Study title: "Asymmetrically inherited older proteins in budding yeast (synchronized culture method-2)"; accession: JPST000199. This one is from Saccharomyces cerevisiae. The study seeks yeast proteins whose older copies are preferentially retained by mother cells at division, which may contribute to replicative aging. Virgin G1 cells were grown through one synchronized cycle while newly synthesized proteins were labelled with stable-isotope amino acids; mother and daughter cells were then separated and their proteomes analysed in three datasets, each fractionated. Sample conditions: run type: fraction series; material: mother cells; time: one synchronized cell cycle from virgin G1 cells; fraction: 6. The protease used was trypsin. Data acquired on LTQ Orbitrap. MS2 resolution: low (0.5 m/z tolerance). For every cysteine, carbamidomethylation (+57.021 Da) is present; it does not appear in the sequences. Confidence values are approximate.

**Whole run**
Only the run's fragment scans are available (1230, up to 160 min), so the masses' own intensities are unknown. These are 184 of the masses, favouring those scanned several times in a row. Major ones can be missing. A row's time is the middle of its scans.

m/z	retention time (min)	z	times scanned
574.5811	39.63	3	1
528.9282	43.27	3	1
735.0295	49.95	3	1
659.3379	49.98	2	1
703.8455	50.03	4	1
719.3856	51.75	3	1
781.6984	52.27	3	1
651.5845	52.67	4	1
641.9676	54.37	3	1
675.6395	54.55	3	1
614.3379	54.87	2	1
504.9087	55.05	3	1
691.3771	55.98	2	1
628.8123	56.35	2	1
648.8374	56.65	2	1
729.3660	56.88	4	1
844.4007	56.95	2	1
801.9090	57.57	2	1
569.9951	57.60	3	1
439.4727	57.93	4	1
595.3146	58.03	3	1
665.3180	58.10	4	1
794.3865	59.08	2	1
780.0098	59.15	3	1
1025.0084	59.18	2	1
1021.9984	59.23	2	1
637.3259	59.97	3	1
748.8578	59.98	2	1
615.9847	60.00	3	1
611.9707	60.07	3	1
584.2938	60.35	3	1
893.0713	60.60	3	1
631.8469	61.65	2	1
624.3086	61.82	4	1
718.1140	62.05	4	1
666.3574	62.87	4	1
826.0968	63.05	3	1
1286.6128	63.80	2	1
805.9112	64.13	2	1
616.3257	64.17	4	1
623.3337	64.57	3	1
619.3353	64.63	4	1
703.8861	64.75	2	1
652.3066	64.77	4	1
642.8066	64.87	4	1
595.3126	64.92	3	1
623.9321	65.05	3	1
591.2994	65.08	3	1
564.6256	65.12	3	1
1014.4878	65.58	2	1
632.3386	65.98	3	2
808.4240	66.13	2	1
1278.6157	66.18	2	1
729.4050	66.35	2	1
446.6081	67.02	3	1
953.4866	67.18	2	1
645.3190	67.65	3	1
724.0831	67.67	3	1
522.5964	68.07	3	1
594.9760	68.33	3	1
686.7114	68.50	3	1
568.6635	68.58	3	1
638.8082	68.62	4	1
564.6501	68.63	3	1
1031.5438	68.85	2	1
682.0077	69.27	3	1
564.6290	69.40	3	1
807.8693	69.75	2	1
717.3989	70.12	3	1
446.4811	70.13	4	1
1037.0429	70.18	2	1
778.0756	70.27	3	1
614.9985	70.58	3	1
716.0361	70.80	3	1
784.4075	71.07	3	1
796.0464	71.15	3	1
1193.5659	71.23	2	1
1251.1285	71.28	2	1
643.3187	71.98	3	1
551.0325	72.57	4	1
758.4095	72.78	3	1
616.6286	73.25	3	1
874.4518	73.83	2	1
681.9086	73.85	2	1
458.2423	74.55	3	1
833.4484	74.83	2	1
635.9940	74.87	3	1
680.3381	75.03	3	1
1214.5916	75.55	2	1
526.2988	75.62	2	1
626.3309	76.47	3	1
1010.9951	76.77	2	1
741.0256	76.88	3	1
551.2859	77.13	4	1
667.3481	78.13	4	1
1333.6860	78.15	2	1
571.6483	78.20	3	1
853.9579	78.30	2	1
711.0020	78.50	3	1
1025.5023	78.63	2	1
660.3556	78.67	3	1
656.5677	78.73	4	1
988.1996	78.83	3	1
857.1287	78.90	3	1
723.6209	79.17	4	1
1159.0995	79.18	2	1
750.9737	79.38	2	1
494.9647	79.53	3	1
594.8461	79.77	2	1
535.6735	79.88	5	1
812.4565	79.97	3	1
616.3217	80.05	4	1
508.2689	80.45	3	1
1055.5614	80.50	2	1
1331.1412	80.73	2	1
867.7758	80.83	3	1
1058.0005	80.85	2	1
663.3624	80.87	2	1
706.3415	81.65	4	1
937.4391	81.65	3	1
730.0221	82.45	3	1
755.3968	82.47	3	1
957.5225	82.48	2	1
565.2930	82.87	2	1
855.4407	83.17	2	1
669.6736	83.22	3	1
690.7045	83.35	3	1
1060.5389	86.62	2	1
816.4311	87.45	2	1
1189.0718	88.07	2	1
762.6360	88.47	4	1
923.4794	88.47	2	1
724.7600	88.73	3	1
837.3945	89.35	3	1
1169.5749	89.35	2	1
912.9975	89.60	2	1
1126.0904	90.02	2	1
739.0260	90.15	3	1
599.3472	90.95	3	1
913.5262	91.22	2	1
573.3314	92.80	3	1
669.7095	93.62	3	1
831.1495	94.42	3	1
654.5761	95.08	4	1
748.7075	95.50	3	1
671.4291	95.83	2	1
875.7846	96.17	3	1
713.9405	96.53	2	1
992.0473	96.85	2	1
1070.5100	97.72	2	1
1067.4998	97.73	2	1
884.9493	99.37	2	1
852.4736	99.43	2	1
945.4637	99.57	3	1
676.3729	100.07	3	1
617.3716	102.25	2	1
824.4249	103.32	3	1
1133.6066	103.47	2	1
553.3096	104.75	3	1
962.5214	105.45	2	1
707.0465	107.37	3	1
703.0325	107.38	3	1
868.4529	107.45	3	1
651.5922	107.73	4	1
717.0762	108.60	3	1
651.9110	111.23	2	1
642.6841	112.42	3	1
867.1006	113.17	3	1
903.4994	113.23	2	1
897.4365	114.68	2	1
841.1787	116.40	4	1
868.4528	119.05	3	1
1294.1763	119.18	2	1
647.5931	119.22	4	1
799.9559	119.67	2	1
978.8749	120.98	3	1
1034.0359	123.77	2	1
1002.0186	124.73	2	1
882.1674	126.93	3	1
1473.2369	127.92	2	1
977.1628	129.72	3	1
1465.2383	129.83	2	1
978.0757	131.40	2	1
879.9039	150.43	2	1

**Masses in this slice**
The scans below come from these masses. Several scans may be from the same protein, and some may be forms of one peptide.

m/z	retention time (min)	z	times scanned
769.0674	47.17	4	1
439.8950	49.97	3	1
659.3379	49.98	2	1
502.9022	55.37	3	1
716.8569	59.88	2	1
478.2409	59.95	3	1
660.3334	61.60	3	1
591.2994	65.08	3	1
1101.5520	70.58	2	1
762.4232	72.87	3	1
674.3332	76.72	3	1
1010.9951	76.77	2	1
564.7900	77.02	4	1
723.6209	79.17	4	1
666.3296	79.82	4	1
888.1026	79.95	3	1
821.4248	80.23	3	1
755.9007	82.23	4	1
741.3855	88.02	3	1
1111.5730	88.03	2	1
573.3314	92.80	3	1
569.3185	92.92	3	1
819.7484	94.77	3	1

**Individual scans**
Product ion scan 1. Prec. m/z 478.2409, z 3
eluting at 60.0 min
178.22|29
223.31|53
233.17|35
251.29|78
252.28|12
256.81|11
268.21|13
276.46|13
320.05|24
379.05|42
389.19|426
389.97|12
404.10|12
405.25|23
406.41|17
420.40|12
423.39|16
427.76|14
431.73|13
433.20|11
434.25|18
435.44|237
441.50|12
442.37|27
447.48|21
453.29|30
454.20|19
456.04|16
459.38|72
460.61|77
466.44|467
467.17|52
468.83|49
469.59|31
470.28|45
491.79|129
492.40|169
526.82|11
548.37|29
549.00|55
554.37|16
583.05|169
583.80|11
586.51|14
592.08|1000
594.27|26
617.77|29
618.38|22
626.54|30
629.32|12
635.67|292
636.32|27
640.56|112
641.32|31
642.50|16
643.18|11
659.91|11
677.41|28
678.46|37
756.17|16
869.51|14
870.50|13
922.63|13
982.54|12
ID: YSSIIIDEAHER 0.99
Protein: Probable ATP-dependent RNA helicase DHR1 (ECM16, Q04217)
Assignments: 233.17 b2-H2O | 251.29 b2 | 320.05 b3-H2O | 389.19 y10-H2O+++ | 435.44 y7++ | 491.79 y8++ | 548.37 y9++ | 583.05 y10-H2O++ | 592.08 y10++ | 635.67 y11++ | 677.41 b6

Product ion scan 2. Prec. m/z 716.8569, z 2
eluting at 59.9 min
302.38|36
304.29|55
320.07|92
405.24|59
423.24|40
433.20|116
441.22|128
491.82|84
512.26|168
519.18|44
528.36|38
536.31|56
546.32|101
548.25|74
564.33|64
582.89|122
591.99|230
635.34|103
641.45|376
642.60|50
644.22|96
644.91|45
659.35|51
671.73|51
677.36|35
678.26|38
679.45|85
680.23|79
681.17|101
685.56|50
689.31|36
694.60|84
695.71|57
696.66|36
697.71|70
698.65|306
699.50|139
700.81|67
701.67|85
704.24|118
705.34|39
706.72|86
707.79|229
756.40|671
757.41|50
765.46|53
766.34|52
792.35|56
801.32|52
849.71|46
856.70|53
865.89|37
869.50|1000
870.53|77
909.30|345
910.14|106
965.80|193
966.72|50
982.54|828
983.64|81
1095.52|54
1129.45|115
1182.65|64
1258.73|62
The same neutral mass as scan 1, at another charge and at about the same time. Recurring here: scan 1's b6, y8++, y10++ and y11++.
ID: YSSIIIDEAHER 0.99
Protein: Probable ATP-dependent RNA helicase DHR1 (ECM16, Q04217)
Assignments: 304.29 y2 | 320.07 b3-H2O | 433.20 b4-H2O | 441.22 y3 | 491.82 y8++ | 512.26 y4 | 536.31 a5 | 546.32 b5-H2O | 564.33 b5 | 582.89 y10-H2O++ | 591.99 y10++ | 635.34 y11++ | 641.45 y5 | 642.60 y5 isotope | 659.35 b6-H2O | 677.36 b6 | 707.79 p-H2O++ | 756.40 y6 | 757.41 y6 isotope | 792.35 b7 | 869.50 y7 | 870.53 y7 isotope | 982.54 y8 | 983.64 y8 isotope | 1095.52 y9 | 1129.45 b10 | 1182.65 y10 | 1258.73 b11

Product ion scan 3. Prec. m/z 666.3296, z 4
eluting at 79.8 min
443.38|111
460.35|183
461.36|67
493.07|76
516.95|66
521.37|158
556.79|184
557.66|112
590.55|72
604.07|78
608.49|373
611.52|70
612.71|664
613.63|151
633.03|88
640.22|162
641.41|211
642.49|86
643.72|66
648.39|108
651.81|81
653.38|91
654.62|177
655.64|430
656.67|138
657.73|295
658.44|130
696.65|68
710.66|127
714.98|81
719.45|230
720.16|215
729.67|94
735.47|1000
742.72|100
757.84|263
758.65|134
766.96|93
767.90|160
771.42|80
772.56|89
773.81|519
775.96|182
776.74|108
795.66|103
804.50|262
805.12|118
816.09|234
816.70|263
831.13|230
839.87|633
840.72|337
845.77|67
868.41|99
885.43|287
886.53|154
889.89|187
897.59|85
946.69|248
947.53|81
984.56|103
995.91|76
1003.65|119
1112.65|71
ID: TDKDGRPVYFEELGAVNLHEMNK 0.99
Protein: SEC14 cytosolic factor (SEC14, P24280)
Assignments: 460.35 b4 | 461.36 b4 isotope | 493.07 y8++ | 521.37 y4 | 590.55 b10++ | 658.44 y5 | 719.45 b12++ | 735.47 y19+++ | 742.72 y13++ | 771.42 y6 | 773.81 y20+++ | 775.96 b13++ | 804.50 b14++ | 839.87 b15++ | 868.41 y7-NH3 | 885.43 y7 | 886.53 y7 isotope | 897.59 y15++ | 946.69 b17++ | 984.56 y8 | 995.91 y17++ | 1112.65 y10

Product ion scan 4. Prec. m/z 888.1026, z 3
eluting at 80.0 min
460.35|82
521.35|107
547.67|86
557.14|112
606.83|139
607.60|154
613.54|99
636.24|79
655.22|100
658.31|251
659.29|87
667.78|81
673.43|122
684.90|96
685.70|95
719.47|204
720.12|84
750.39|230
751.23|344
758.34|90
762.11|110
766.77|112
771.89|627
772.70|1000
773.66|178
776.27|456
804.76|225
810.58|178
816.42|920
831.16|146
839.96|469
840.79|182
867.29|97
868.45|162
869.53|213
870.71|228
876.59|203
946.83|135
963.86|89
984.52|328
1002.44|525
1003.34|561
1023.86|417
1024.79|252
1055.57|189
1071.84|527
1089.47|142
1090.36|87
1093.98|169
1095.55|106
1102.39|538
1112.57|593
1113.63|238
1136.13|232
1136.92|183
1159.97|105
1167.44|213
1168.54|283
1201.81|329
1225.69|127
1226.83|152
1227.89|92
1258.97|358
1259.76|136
Same neutral mass as scan 3, in a different charge state and at about the same time. Shared peaks include that scan's b12++, b13++, b14++, b15++, y4, y5, y8 and y10.
ID: TDKDGRPVYFEELGAVNLHEMNK 0.99
Protein: SEC14 cytosolic factor (SEC14, P24280)
Assignments: 460.35 b4 | 521.35 y4 | 613.54 y11++ | 655.22 b11++ or b6-H2O | 658.31 y5 | 659.29 y5 isotope | 673.43 b6 | 719.47 b12++ | 776.27 b13++ | 804.76 b14++ | 839.96 b15++ | 868.45 y7-NH3 | 869.53 b8 | 946.83 b17++ or y16++ | 984.52 y8 | 1003.34 b18++ | 1055.57 y9 | 1071.84 b19++ | 1095.55 y10-NH3 | 1102.39 y19++ | 1112.57 y10 | 1113.63 y10 isotope | 1136.13 b20++ | 1159.97 y20++ | 1201.81 b21++ | 1225.69 y11 | 1258.97 b22++

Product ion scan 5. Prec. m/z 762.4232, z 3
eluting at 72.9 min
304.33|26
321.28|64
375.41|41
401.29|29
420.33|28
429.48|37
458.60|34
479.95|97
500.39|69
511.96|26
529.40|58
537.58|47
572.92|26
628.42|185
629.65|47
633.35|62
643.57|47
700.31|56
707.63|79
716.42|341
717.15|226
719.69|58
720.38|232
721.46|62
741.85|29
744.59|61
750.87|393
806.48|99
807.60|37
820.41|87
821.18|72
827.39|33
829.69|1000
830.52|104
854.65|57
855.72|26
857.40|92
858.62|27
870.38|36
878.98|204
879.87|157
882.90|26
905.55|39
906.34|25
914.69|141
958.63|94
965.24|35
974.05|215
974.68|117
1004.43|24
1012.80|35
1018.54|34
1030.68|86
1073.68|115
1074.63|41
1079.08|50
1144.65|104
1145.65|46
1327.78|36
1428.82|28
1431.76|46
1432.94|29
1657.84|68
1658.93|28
ID: K(+6.02)PILAVPEPALADTHSEEISR(+6.02) 0.90
Protein: Nucleoside transporter FUN26 (FUN26, P31381)
Assignments: 511.96 b10++ | 529.40 b5 | 628.42 b6 | 716.42 y13++ | 820.41 y15-H2O++ | 829.69 y15++ | 854.65 b8 | 855.72 b8 isotope | 878.98 y16++ | 905.55 y17-H2O++ | 914.69 y17++ | 1431.76 y13 | 1432.94 y13 isotope | 1657.84 y15 | 1658.93 y15 isotope

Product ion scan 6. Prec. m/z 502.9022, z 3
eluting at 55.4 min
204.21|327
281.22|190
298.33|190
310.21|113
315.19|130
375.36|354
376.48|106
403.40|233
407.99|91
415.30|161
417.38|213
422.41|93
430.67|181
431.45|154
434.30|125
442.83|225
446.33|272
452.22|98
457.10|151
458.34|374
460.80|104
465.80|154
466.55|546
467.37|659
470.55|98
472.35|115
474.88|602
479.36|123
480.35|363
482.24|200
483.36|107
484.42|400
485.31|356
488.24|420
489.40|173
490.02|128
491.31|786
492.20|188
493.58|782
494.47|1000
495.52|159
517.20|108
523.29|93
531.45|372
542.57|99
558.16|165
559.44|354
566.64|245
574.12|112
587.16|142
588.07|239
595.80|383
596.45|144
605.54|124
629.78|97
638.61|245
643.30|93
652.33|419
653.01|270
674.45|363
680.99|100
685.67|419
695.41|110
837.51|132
ID: HCKDEYDILEGK 0.99
Protein: Cu(2+) suppressing and bleomycin sensitive protein 1 (CUB1, Q08977)
Assignments: 204.21 y2 | 298.33 b2 | 315.19 y3-H2O | 417.38 b6++ | 446.33 y4 | 474.88 b7++ | 523.29 b4-H2O | 531.45 b8++ | 559.44 y5 | 588.07 b9++ | 605.54 y10++ | 652.33 b10++ or b5-H2O | 674.45 y6 | 680.99 b11++ | 685.67 y11++ | 837.51 y7

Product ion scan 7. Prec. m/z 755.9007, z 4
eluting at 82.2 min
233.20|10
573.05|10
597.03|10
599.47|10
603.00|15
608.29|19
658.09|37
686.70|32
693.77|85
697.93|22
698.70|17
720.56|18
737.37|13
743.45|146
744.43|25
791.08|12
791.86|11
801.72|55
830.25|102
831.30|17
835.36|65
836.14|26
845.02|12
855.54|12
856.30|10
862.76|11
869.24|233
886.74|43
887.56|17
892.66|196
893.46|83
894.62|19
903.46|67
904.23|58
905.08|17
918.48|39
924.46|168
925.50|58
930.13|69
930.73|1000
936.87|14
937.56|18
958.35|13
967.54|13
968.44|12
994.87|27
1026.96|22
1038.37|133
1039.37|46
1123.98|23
ID: no reliable match

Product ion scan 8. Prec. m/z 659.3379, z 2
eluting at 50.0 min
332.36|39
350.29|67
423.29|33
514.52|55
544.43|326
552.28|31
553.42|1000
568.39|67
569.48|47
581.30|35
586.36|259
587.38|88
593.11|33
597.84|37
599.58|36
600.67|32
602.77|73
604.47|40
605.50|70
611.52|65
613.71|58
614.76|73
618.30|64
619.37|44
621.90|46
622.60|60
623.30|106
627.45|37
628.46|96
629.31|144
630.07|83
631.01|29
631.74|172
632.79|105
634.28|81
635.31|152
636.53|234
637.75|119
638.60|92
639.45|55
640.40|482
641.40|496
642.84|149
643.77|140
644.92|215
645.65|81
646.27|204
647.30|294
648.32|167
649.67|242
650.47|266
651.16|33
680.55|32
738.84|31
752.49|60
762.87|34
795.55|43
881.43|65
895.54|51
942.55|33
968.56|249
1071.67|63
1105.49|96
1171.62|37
ID: IVHSETVEFEK 0.99
Protein: Xylulose kinase (XKS1, P42826)
Assignments: 332.36 b3-H2O | 350.29 b3 | 423.29 y3 | 544.43 y9-H2O++ | 552.28 y4 | 553.42 y9++ | 586.36 b10++ | 602.77 y10++ | 634.28 y5-NH3 | 650.47 p-H2O++ | 752.49 y6 | 881.43 y7 | 895.54 b8 | 968.56 y8 | 1105.49 y9 | 1171.62 b10

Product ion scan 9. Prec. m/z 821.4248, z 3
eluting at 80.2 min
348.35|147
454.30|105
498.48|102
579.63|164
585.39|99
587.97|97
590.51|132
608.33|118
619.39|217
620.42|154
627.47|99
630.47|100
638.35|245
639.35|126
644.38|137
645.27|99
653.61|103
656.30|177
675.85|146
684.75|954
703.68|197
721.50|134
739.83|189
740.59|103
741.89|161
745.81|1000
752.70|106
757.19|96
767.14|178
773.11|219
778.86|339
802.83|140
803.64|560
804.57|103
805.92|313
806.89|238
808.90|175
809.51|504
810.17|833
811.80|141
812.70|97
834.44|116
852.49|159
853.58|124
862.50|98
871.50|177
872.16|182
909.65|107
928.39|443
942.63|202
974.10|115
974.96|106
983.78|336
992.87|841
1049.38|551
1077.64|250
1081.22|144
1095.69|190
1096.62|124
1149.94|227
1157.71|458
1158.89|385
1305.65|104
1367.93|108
ID: EVHLELMKDPISQDSLETIHK 0.99
Protein: Carnitine O-acetyltransferase, mitochondrial (CAT2, P32796)
Assignments: 348.35 b3-H2O | 498.48 y4 | 579.63 y10++ | 587.97 b10-H2O++ | 608.33 b5 | 619.39 y16+++ | 627.47 y5 | 653.61 b11++ | 684.75 y12++ | 721.50 b6 | 741.89 y13++ | 745.81 y19+++ | 778.86 y20+++ | 805.92 y14++ | 809.51 b14-H2O++ or y7-H2O | 834.44 b7-H2O | 852.49 b7 | 871.50 y15++ | 909.65 b16-H2O++ | 928.39 y16++ | 942.63 y8 | 974.10 b17-H2O++ | 992.87 y17++ | 1049.38 y18++ | 1077.64 b9-H2O | 1081.22 b19-H2O++ | 1095.69 b9 | 1096.62 b9 isotope | 1157.71 y10 | 1305.65 b11 | 1367.93 y12

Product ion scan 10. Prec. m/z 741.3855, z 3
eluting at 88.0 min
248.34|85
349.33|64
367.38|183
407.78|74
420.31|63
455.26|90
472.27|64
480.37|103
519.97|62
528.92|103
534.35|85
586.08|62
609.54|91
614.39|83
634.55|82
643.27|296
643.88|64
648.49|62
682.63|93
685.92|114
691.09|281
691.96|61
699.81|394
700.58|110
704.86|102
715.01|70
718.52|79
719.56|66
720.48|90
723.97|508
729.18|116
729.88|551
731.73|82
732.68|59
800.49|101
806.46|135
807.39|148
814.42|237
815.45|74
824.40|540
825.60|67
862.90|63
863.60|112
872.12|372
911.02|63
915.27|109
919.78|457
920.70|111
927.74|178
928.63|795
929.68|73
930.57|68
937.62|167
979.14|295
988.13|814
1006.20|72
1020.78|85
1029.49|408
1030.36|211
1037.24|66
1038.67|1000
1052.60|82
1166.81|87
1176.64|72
ID: GHQYQTVIENDISQEILTK(+6.02) 0.99
Protein: Cell division control protein 1 (CDC1, P40986)
Assignments: 349.33 y3-H2O | 367.38 y3 | 407.78 b7++ | 480.37 y4 | 519.97 b9-H2O++ | 528.92 b9++ | 586.08 b10++ | 609.54 y5 | 614.39 b5 | 634.55 b11-H2O++ | 643.27 b11++ | 648.49 y11++ | 691.09 b12-H2O++ | 699.81 b12++ | 704.86 y12++ | 720.48 y6-NH3 | 806.46 y7-H2O | 807.39 b14++ | 814.42 b7 | 815.45 b7 isotope | 824.40 y7 | 862.90 b15-H2O++ | 872.12 b15++ | 928.63 b16++ | 937.62 y8 | 1052.60 y9 | 1166.81 y10

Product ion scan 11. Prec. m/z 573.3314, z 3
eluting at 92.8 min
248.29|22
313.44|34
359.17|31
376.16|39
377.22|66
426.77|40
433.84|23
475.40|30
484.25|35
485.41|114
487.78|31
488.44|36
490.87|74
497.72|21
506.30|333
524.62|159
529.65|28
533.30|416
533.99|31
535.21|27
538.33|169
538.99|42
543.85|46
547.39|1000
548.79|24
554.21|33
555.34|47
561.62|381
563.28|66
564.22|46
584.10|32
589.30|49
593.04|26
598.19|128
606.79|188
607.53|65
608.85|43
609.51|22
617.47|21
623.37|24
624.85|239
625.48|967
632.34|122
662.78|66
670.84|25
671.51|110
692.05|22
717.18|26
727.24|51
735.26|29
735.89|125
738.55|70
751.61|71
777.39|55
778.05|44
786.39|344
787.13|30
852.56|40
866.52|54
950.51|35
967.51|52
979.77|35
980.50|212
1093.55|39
ID: K(+6.02)GTVVFLDNILEETK(+6.02) 0.60
Protein: Arginine--tRNA ligase, cytoplasmic (YDR341C, Q05506), if the peptide is right
Assignments: 426.77 y7++ | 433.84 b8++ | 484.25 y8++ | 490.87 b9++ | 538.33 b10-H2O++ | 547.39 b10++ | 625.48 y5 | 738.55 y6 | 751.61 b7 | 852.56 y7 | 866.52 b8 | 967.51 y8 | 980.50 b9 | 1093.55 b10

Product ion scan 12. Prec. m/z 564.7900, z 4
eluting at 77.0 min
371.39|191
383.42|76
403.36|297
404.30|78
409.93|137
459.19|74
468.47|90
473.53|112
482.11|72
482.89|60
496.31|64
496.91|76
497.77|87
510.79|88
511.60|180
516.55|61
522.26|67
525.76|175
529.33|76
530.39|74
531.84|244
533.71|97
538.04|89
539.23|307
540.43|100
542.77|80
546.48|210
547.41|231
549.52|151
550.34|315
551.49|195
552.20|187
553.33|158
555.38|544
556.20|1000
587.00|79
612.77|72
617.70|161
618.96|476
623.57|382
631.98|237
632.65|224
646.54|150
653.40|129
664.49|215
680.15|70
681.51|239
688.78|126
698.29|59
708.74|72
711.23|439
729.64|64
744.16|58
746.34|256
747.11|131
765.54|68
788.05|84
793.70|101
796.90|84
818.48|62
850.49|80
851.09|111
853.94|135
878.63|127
ID: unassigned

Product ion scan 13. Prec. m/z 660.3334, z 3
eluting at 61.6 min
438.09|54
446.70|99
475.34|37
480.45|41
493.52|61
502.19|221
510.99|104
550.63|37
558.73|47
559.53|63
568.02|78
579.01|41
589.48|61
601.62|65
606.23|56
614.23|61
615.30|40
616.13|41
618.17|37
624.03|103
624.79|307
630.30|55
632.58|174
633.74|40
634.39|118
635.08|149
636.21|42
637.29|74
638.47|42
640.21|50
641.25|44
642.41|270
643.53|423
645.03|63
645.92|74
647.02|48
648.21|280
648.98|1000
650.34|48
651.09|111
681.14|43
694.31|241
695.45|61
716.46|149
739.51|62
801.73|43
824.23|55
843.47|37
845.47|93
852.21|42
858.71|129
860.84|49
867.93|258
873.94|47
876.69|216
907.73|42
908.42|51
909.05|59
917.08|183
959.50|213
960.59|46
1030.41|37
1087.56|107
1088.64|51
ID: NLSHNQPTGANEDVELLK 0.99
Protein: Nuclear fusion protein BIK1 (BIK1, P11709)
Assignments: 446.70 b8++ | 475.34 b9++ | 510.99 b10++ | 632.58 b12++ | 634.39 y12-H2O++ | 643.53 y12++ | 694.31 b6 | 695.45 b6 isotope | 716.46 y6 | 845.47 y7 | 876.69 y16++ | 917.08 b17++ | 959.50 y8 | 960.59 y8 isotope | 1087.56 y10 | 1088.64 y10 isotope

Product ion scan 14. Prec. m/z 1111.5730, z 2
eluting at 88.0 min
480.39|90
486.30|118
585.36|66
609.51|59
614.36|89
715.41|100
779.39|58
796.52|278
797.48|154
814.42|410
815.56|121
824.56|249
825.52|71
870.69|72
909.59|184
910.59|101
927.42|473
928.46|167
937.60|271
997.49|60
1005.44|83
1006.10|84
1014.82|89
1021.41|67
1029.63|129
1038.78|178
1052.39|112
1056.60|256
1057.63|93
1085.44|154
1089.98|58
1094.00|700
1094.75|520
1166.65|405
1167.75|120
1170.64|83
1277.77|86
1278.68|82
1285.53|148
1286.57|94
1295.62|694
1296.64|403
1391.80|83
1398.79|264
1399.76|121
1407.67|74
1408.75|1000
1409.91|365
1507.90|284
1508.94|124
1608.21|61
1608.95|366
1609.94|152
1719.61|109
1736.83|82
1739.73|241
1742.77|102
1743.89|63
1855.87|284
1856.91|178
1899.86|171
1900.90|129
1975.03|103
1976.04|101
Same neutral mass as scan 10, in a different charge state and at about the same time. Recurring here: that scan's b5, b7, y4, y5, y7, y8 and y10.
ID: GHQYQTVIENDISQEILTK(+6.02) 0.99
Protein: Cell division control protein 1 (CDC1, P40986)
Assignments: 480.39 y4 | 486.30 b4 | 609.51 y5 | 614.36 b5 | 715.41 b6 | 814.42 b7 | 815.56 b7 isotope | 824.56 y7 | 825.52 y7 isotope | 909.59 b8-H2O | 910.59 b8-H2O isotope | 927.42 b8 | 928.46 b8 isotope | 937.60 y8 | 1014.82 y17++ | 1056.60 b9 | 1057.63 b9 isotope | 1166.65 y10 | 1167.75 y10 isotope | 1170.64 b10 | 1277.77 y11-H2O | 1285.53 b11 | 1286.57 b11 isotope | 1295.62 y11 | 1296.64 y11 isotope | 1391.80 y12-NH3 | 1398.79 b12 | 1399.76 b12 isotope | 1408.75 y12 | 1409.91 y12 isotope | 1507.90 y13 | 1508.94 y13 isotope | 1608.95 y14 | 1609.94 y14 isotope | 1736.83 y15 | 1742.77 b15 | 1743.89 b15 isotope | 1855.87 b16 | 1856.91 b16 isotope

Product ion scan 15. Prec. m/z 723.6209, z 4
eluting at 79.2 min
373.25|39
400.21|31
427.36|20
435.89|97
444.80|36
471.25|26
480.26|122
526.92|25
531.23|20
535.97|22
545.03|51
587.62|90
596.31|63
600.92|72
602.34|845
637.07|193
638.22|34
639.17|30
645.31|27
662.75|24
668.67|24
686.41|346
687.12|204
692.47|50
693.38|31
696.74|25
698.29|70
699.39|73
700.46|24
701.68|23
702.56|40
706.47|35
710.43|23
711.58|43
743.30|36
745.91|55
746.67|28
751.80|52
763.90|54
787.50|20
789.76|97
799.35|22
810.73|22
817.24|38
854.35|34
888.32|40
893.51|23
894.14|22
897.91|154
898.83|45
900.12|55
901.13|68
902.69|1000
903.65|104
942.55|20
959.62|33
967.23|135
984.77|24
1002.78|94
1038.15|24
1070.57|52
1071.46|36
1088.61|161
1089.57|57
ID: QNTTSAITAAEPESLVVPIHVQGDHDR(+6.02) 0.90
Protein: Uncharacterized protein YER034W (YER034W, P40022)
Assignments: 480.26 b10++ | 602.34 y16+++ | 686.41 y19-H2O+++ | 745.91 y13++ | 789.76 y14++ | 888.32 b9 | 902.69 y16++ | 959.62 b10 | 967.23 y17++ | 1002.78 y18++ | 1038.15 y19++ | 1088.61 b11 or y20++

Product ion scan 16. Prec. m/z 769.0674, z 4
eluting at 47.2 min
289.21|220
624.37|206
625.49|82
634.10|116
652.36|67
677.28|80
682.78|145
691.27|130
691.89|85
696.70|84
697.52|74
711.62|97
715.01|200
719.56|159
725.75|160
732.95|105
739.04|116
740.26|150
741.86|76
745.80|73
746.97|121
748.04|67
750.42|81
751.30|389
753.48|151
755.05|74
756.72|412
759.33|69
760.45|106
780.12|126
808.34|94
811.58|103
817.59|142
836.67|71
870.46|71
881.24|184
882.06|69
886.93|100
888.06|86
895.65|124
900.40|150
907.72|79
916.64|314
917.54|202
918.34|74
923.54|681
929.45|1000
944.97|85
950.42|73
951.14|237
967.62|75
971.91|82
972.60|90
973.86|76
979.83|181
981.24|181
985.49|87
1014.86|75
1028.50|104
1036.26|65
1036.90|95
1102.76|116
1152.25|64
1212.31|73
ID: HSGNQQSMDQEASDHHQQQEFGYDNR 0.99
Protein: Nuclear fusion protein BIK1 (BIK1, P11709)
Assignments: 289.21 y2 | 624.37 y5 | 625.49 y5 isotope | 652.36 b6 | 682.78 b18+++ | 691.89 b13-H2O++ | 711.62 y11++ | 780.12 y12++ | 808.34 y20+++ | 870.46 b8 | 881.24 y14++ | 895.65 b16++ | 900.40 y7 | 916.64 y15++ | 929.45 b24+++ | 981.24 y16++ | 985.49 b9 | 1028.50 y8 | 1102.76 y18++ | 1152.25 b20++

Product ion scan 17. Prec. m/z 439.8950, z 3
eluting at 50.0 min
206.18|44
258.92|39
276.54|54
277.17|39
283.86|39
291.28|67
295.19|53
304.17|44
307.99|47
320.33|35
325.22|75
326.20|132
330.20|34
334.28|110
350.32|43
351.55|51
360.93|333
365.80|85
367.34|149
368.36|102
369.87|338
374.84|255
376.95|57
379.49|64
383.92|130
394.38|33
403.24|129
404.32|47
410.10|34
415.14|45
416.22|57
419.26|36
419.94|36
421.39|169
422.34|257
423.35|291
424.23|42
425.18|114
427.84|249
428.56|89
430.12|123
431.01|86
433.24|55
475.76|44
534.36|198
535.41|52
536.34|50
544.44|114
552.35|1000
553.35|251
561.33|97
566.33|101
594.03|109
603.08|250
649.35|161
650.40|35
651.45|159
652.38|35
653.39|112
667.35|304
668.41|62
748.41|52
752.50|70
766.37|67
The same neutral mass as scan 8, at another charge and at about the same time. Shared peaks include scan 8's b3, y3, y4, y6 and y10++.
ID: IVHSETVEFEK 0.99
Protein: Xylulose kinase (XKS1, P42826)
Assignments: 283.86 b5++ | 326.20 y5++ | 334.28 b6++ | 350.32 b3 | 374.84 b7-H2O++ | 376.95 y6++ | 383.92 b7++ | 423.35 y3 | 424.23 y3 isotope | 534.36 y4-H2O | 552.35 y4 | 566.33 b5 | 594.03 y10-H2O++ | 603.08 y10++ | 651.45 y5 | 652.38 y5 isotope | 667.35 b6 | 668.41 b6 isotope | 752.50 y6 | 766.37 b7

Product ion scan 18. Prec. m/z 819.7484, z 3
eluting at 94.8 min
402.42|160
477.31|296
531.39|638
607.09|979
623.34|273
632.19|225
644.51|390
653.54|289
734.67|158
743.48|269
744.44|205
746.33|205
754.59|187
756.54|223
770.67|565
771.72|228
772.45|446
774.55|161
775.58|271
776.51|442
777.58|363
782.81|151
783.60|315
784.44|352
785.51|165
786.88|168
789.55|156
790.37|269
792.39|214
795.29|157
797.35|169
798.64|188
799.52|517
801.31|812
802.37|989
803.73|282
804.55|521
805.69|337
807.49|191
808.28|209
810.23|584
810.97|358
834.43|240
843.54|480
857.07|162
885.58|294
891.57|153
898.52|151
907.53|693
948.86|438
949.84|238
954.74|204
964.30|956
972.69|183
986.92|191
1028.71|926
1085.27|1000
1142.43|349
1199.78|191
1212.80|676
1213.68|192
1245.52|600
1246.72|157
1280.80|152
ID: VYQHLAMECLPETLQIEINR 0.99
Protein: Protein kinase MCK1 (MCK1, P21965)
Assignments: 402.42 y3 | 531.39 y4 | 607.09 y10++ | 623.34 b10++ or b5-H2O | 644.51 y5 | 734.67 y12-H2O++ | 743.48 y12++ | 772.45 y6 | 786.88 b13++ or y19+++ | 808.28 y13++ | 843.54 b7 or b14++ | 885.58 y7 | 898.52 b15-H2O++ | 907.53 b15++ | 964.30 b16++ | 972.69 b8 | 1028.71 b17++ | 1085.27 b18++ | 1142.43 b19++ | 1212.80 y10 | 1213.68 y10 isotope

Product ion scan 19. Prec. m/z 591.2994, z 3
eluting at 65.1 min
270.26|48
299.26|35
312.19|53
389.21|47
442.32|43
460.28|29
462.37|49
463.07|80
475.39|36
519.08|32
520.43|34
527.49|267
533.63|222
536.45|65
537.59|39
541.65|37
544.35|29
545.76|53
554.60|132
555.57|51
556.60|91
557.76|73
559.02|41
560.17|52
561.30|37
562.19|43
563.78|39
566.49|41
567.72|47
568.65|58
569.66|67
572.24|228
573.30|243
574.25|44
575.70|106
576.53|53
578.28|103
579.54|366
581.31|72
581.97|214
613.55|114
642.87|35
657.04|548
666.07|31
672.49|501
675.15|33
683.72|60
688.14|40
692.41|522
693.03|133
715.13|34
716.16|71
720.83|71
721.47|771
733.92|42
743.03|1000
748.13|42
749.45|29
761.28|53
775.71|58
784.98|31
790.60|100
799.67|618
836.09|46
ID: SSLTASADDLKEIEHR 0.99
Protein: Vacuolar import and degradation protein 27 (VID27, P40157)
Assignments: 312.19 y2 | 389.21 b4 | 460.28 b5 | 533.63 y14+++ or b15+++ | 554.60 y4 | 555.57 y4 isotope | 578.28 y9++ | 613.55 y10++ | 657.04 y11++ | 692.41 y12++ | 743.03 y13++ | 790.60 b15-H2O++ or y14-H2O++ | 799.67 y14++ or b15++

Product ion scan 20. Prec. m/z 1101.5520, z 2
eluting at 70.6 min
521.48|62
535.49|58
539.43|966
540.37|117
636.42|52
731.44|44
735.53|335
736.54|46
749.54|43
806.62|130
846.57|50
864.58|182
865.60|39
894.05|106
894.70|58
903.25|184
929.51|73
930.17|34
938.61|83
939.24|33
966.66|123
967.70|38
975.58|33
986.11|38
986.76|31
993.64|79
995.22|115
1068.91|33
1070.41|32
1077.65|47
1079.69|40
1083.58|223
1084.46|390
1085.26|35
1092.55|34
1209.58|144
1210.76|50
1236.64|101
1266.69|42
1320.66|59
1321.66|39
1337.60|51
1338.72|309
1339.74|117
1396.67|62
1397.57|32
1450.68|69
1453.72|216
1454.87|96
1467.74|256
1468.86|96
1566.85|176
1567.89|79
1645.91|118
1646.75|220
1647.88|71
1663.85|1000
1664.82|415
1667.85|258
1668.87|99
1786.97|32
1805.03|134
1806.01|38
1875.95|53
ID: NVIAHTLDENECAPVPPAVR 0.99
Protein: Succinate dehydrogenase [ubiquinone] flavoprotein subunit 2, mitochondrial (YJL045W, P47052)
Assignments: 521.48 y5-H2O | 535.49 b5 | 539.43 y5 | 540.37 y5 isotope | 636.42 b6 | 731.44 b7-H2O | 735.53 y7 | 736.54 y7 isotope | 749.54 b7 | 806.62 y8 | 846.57 b8-H2O | 864.58 b8 | 865.60 b8 isotope | 894.05 y16-H2O++ | 903.25 y16++ | 938.61 y17++ | 966.66 y9 | 967.70 y9 isotope | 975.58 b9-H2O | 986.11 y18-H2O++ | 993.64 b9 | 995.22 y18++ | 1077.65 y10-H2O | 1079.69 a10 | 1092.55 p-H2O++ | 1209.58 y11 | 1210.76 y11 isotope | 1236.64 b11 | 1320.66 y12-H2O | 1338.72 y12 | 1339.74 y12 isotope | 1396.67 b12 | 1397.57 b12 isotope | 1450.68 b13-NH3 | 1453.72 y13 | 1454.87 y13 isotope | 1467.74 b13 | 1468.86 b13 isotope | 1566.85 y14 | 1567.89 y14 isotope | 1645.91 b15-H2O | 1646.75 b15-NH3 | 1647.88 b15-NH3 isotope | 1663.85 b15 | 1664.82 b15 isotope | 1667.85 y15 | 1668.87 y15 isotope | 1786.97 y16-H2O | 1805.03 y16 | 1806.01 y16 isotope | 1875.95 y17

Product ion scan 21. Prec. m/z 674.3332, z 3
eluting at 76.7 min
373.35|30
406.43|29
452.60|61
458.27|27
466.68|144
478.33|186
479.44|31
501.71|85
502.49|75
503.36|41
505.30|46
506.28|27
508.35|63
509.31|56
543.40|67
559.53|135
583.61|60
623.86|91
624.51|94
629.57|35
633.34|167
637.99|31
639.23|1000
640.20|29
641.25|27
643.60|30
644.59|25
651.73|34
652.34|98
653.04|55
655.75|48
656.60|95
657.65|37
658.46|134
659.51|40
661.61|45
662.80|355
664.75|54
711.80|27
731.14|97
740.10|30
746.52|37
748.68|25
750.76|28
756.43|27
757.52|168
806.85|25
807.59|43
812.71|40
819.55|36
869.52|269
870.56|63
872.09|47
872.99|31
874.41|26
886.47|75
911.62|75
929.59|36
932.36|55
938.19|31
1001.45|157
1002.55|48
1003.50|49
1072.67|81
ID: QAAIHQNWADEVDYLNK(+6.02) 0.99
Protein: S-adenosylmethionine decarboxylase proenzyme (SPE2, P21182)
Assignments: 501.71 y8++ or b9-H2O++ | 543.40 y4 | 559.53 b10-H2O++ | 623.86 b11-H2O++ | 658.46 y5 | 659.51 y5 isotope | 731.14 b13-H2O++ | 757.52 y6 | 819.55 y13++ | 886.47 y7 | 911.62 y15++ | 1001.45 y8 | 1072.67 y9

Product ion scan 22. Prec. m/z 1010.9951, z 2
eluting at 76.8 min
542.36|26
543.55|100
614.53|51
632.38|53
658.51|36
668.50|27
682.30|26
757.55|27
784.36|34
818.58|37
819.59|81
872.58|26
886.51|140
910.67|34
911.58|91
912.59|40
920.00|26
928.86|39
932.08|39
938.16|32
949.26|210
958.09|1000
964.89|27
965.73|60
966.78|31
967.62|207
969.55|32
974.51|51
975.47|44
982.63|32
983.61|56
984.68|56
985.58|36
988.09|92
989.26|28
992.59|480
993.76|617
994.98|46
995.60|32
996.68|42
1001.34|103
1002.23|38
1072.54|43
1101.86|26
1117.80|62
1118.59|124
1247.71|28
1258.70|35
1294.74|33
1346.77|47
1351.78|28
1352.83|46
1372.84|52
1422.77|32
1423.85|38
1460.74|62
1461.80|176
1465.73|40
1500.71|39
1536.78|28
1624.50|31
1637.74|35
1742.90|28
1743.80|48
The same neutral mass as scan 21, in a different charge state and at about the same time. Recurring here: that scan's y4, y5, y6, y7, y8, y9, y13++ and y15++.
ID: QAAIHQNWADEVDYLNK(+6.02) 0.99
Protein: S-adenosylmethionine decarboxylase proenzyme (SPE2, P21182)
Assignments: 543.55 y4 | 632.38 b6-NH3 | 658.51 y5 | 757.55 y6 | 819.59 y13++ | 886.51 y7 | 911.58 y15++ | 949.26 b8 | 983.61 y8-H2O | 992.59 a9 | 1001.34 y8 | 1072.54 y9 | 1118.59 b10-NH3 | 1247.71 b11-NH3 | 1258.70 y10 | 1346.77 b12-NH3 | 1372.84 y11 | 1460.74 b13-H2O | 1461.80 b13-NH3 | 1500.71 y12 | 1637.74 y13

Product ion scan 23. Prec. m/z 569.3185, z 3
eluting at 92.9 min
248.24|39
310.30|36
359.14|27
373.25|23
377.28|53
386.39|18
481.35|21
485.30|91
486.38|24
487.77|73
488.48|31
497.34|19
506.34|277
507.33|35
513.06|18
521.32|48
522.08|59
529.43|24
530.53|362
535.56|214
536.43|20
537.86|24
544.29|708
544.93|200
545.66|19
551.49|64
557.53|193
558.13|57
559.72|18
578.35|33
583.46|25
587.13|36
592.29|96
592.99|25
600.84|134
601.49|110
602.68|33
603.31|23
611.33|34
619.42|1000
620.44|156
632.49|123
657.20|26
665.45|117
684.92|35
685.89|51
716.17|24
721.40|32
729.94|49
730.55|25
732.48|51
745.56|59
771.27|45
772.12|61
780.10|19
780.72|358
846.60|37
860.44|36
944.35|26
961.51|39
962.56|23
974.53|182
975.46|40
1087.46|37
ID: KGTVVFLDNILEETK 0.99
Protein: Arginine--tRNA ligase, cytoplasmic (YDR341C, Q05506)
Assignments: 248.24 y2 | 377.28 y3 | 386.39 b4 | 481.35 y8++ | 485.30 b5 | 486.38 b5 isotope | 506.34 y4 | 507.33 y4 isotope | 535.56 b10-H2O++ | 537.86 y9++ | 544.29 b10++ | 592.29 b11-H2O++ or b11-NH3++ | 600.84 b11++ | 611.33 y10++ | 619.42 y5 | 620.44 y5 isotope | 632.49 b6 | 665.45 b12++ | 729.94 b13++ | 732.48 y6 | 745.56 b7 | 780.72 b14++ | 846.60 y7 | 961.51 y8 | 962.56 y8 isotope | 974.53 b9 | 975.46 b9 isotope

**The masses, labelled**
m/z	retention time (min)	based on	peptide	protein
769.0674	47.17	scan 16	HSGNQQSMDQEASDHHQQQEFGYDNR	BIK1
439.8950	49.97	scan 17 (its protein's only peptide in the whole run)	IVHSETVEFEK	XKS1 (rests on one peptide)
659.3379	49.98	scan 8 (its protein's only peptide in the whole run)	IVHSETVEFEK	XKS1 (rests on one peptide)
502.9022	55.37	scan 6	HCKDEYDILEGK	CUB1
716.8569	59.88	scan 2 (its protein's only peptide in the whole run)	YSSIIIDEAHER	ECM16 (rests on one peptide)
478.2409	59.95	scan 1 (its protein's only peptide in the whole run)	YSSIIIDEAHER	ECM16 (rests on one peptide)
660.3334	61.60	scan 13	NLSHNQPTGANEDVELLK	BIK1
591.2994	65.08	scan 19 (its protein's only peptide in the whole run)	SSLTASADDLKEIEHR	VID27 (rests on one peptide)
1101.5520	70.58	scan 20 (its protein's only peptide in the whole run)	NVIAHTLDENECAPVPPAVR	YJL045W (rests on one peptide)
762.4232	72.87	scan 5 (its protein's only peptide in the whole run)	K(+6.02)PILAVPEPALADTHSEEISR(+6.02)	FUN26 (rests on one peptide)
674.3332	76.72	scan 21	QAAIHQNWADEVDYLNK(+6.02)	SPE2
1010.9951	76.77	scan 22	QAAIHQNWADEVDYLNK(+6.02)	SPE2
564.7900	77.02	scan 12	unassigned	-
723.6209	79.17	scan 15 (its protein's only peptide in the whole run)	QNTTSAITAAEPESLVVPIHVQGDHDR(+6.02)	YER034W (rests on one peptide)
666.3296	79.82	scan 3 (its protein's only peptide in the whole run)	TDKDGRPVYFEELGAVNLHEMNK	SEC14 (rests on one peptide)
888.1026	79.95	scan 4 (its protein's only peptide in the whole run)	TDKDGRPVYFEELGAVNLHEMNK	SEC14 (rests on one peptide)
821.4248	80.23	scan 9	EVHLELMKDPISQDSLETIHK	CAT2
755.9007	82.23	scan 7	unassigned	-
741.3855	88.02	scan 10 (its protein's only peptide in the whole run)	GHQYQTVIENDISQEILTK(+6.02)	CDC1 (rests on one peptide)
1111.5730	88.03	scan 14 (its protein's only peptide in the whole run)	GHQYQTVIENDISQEILTK(+6.02)	CDC1 (rests on one peptide)
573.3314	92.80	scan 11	K(+6.02)GTVVFLDNILEETK(+6.02) (uncertain)	YDR341C, if the peptide is right
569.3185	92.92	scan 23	KGTVVFLDNILEETK	YDR341C
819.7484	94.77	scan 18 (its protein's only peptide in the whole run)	VYQHLAMECLPETLQIEINR	MCK1 (rests on one peptide)

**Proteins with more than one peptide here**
- Scans 13 and 16: 2 peptides of Nuclear fusion protein BIK1 (BIK1, P11709). These scans cover residues 130-155 and 293-310 of its 440 residues.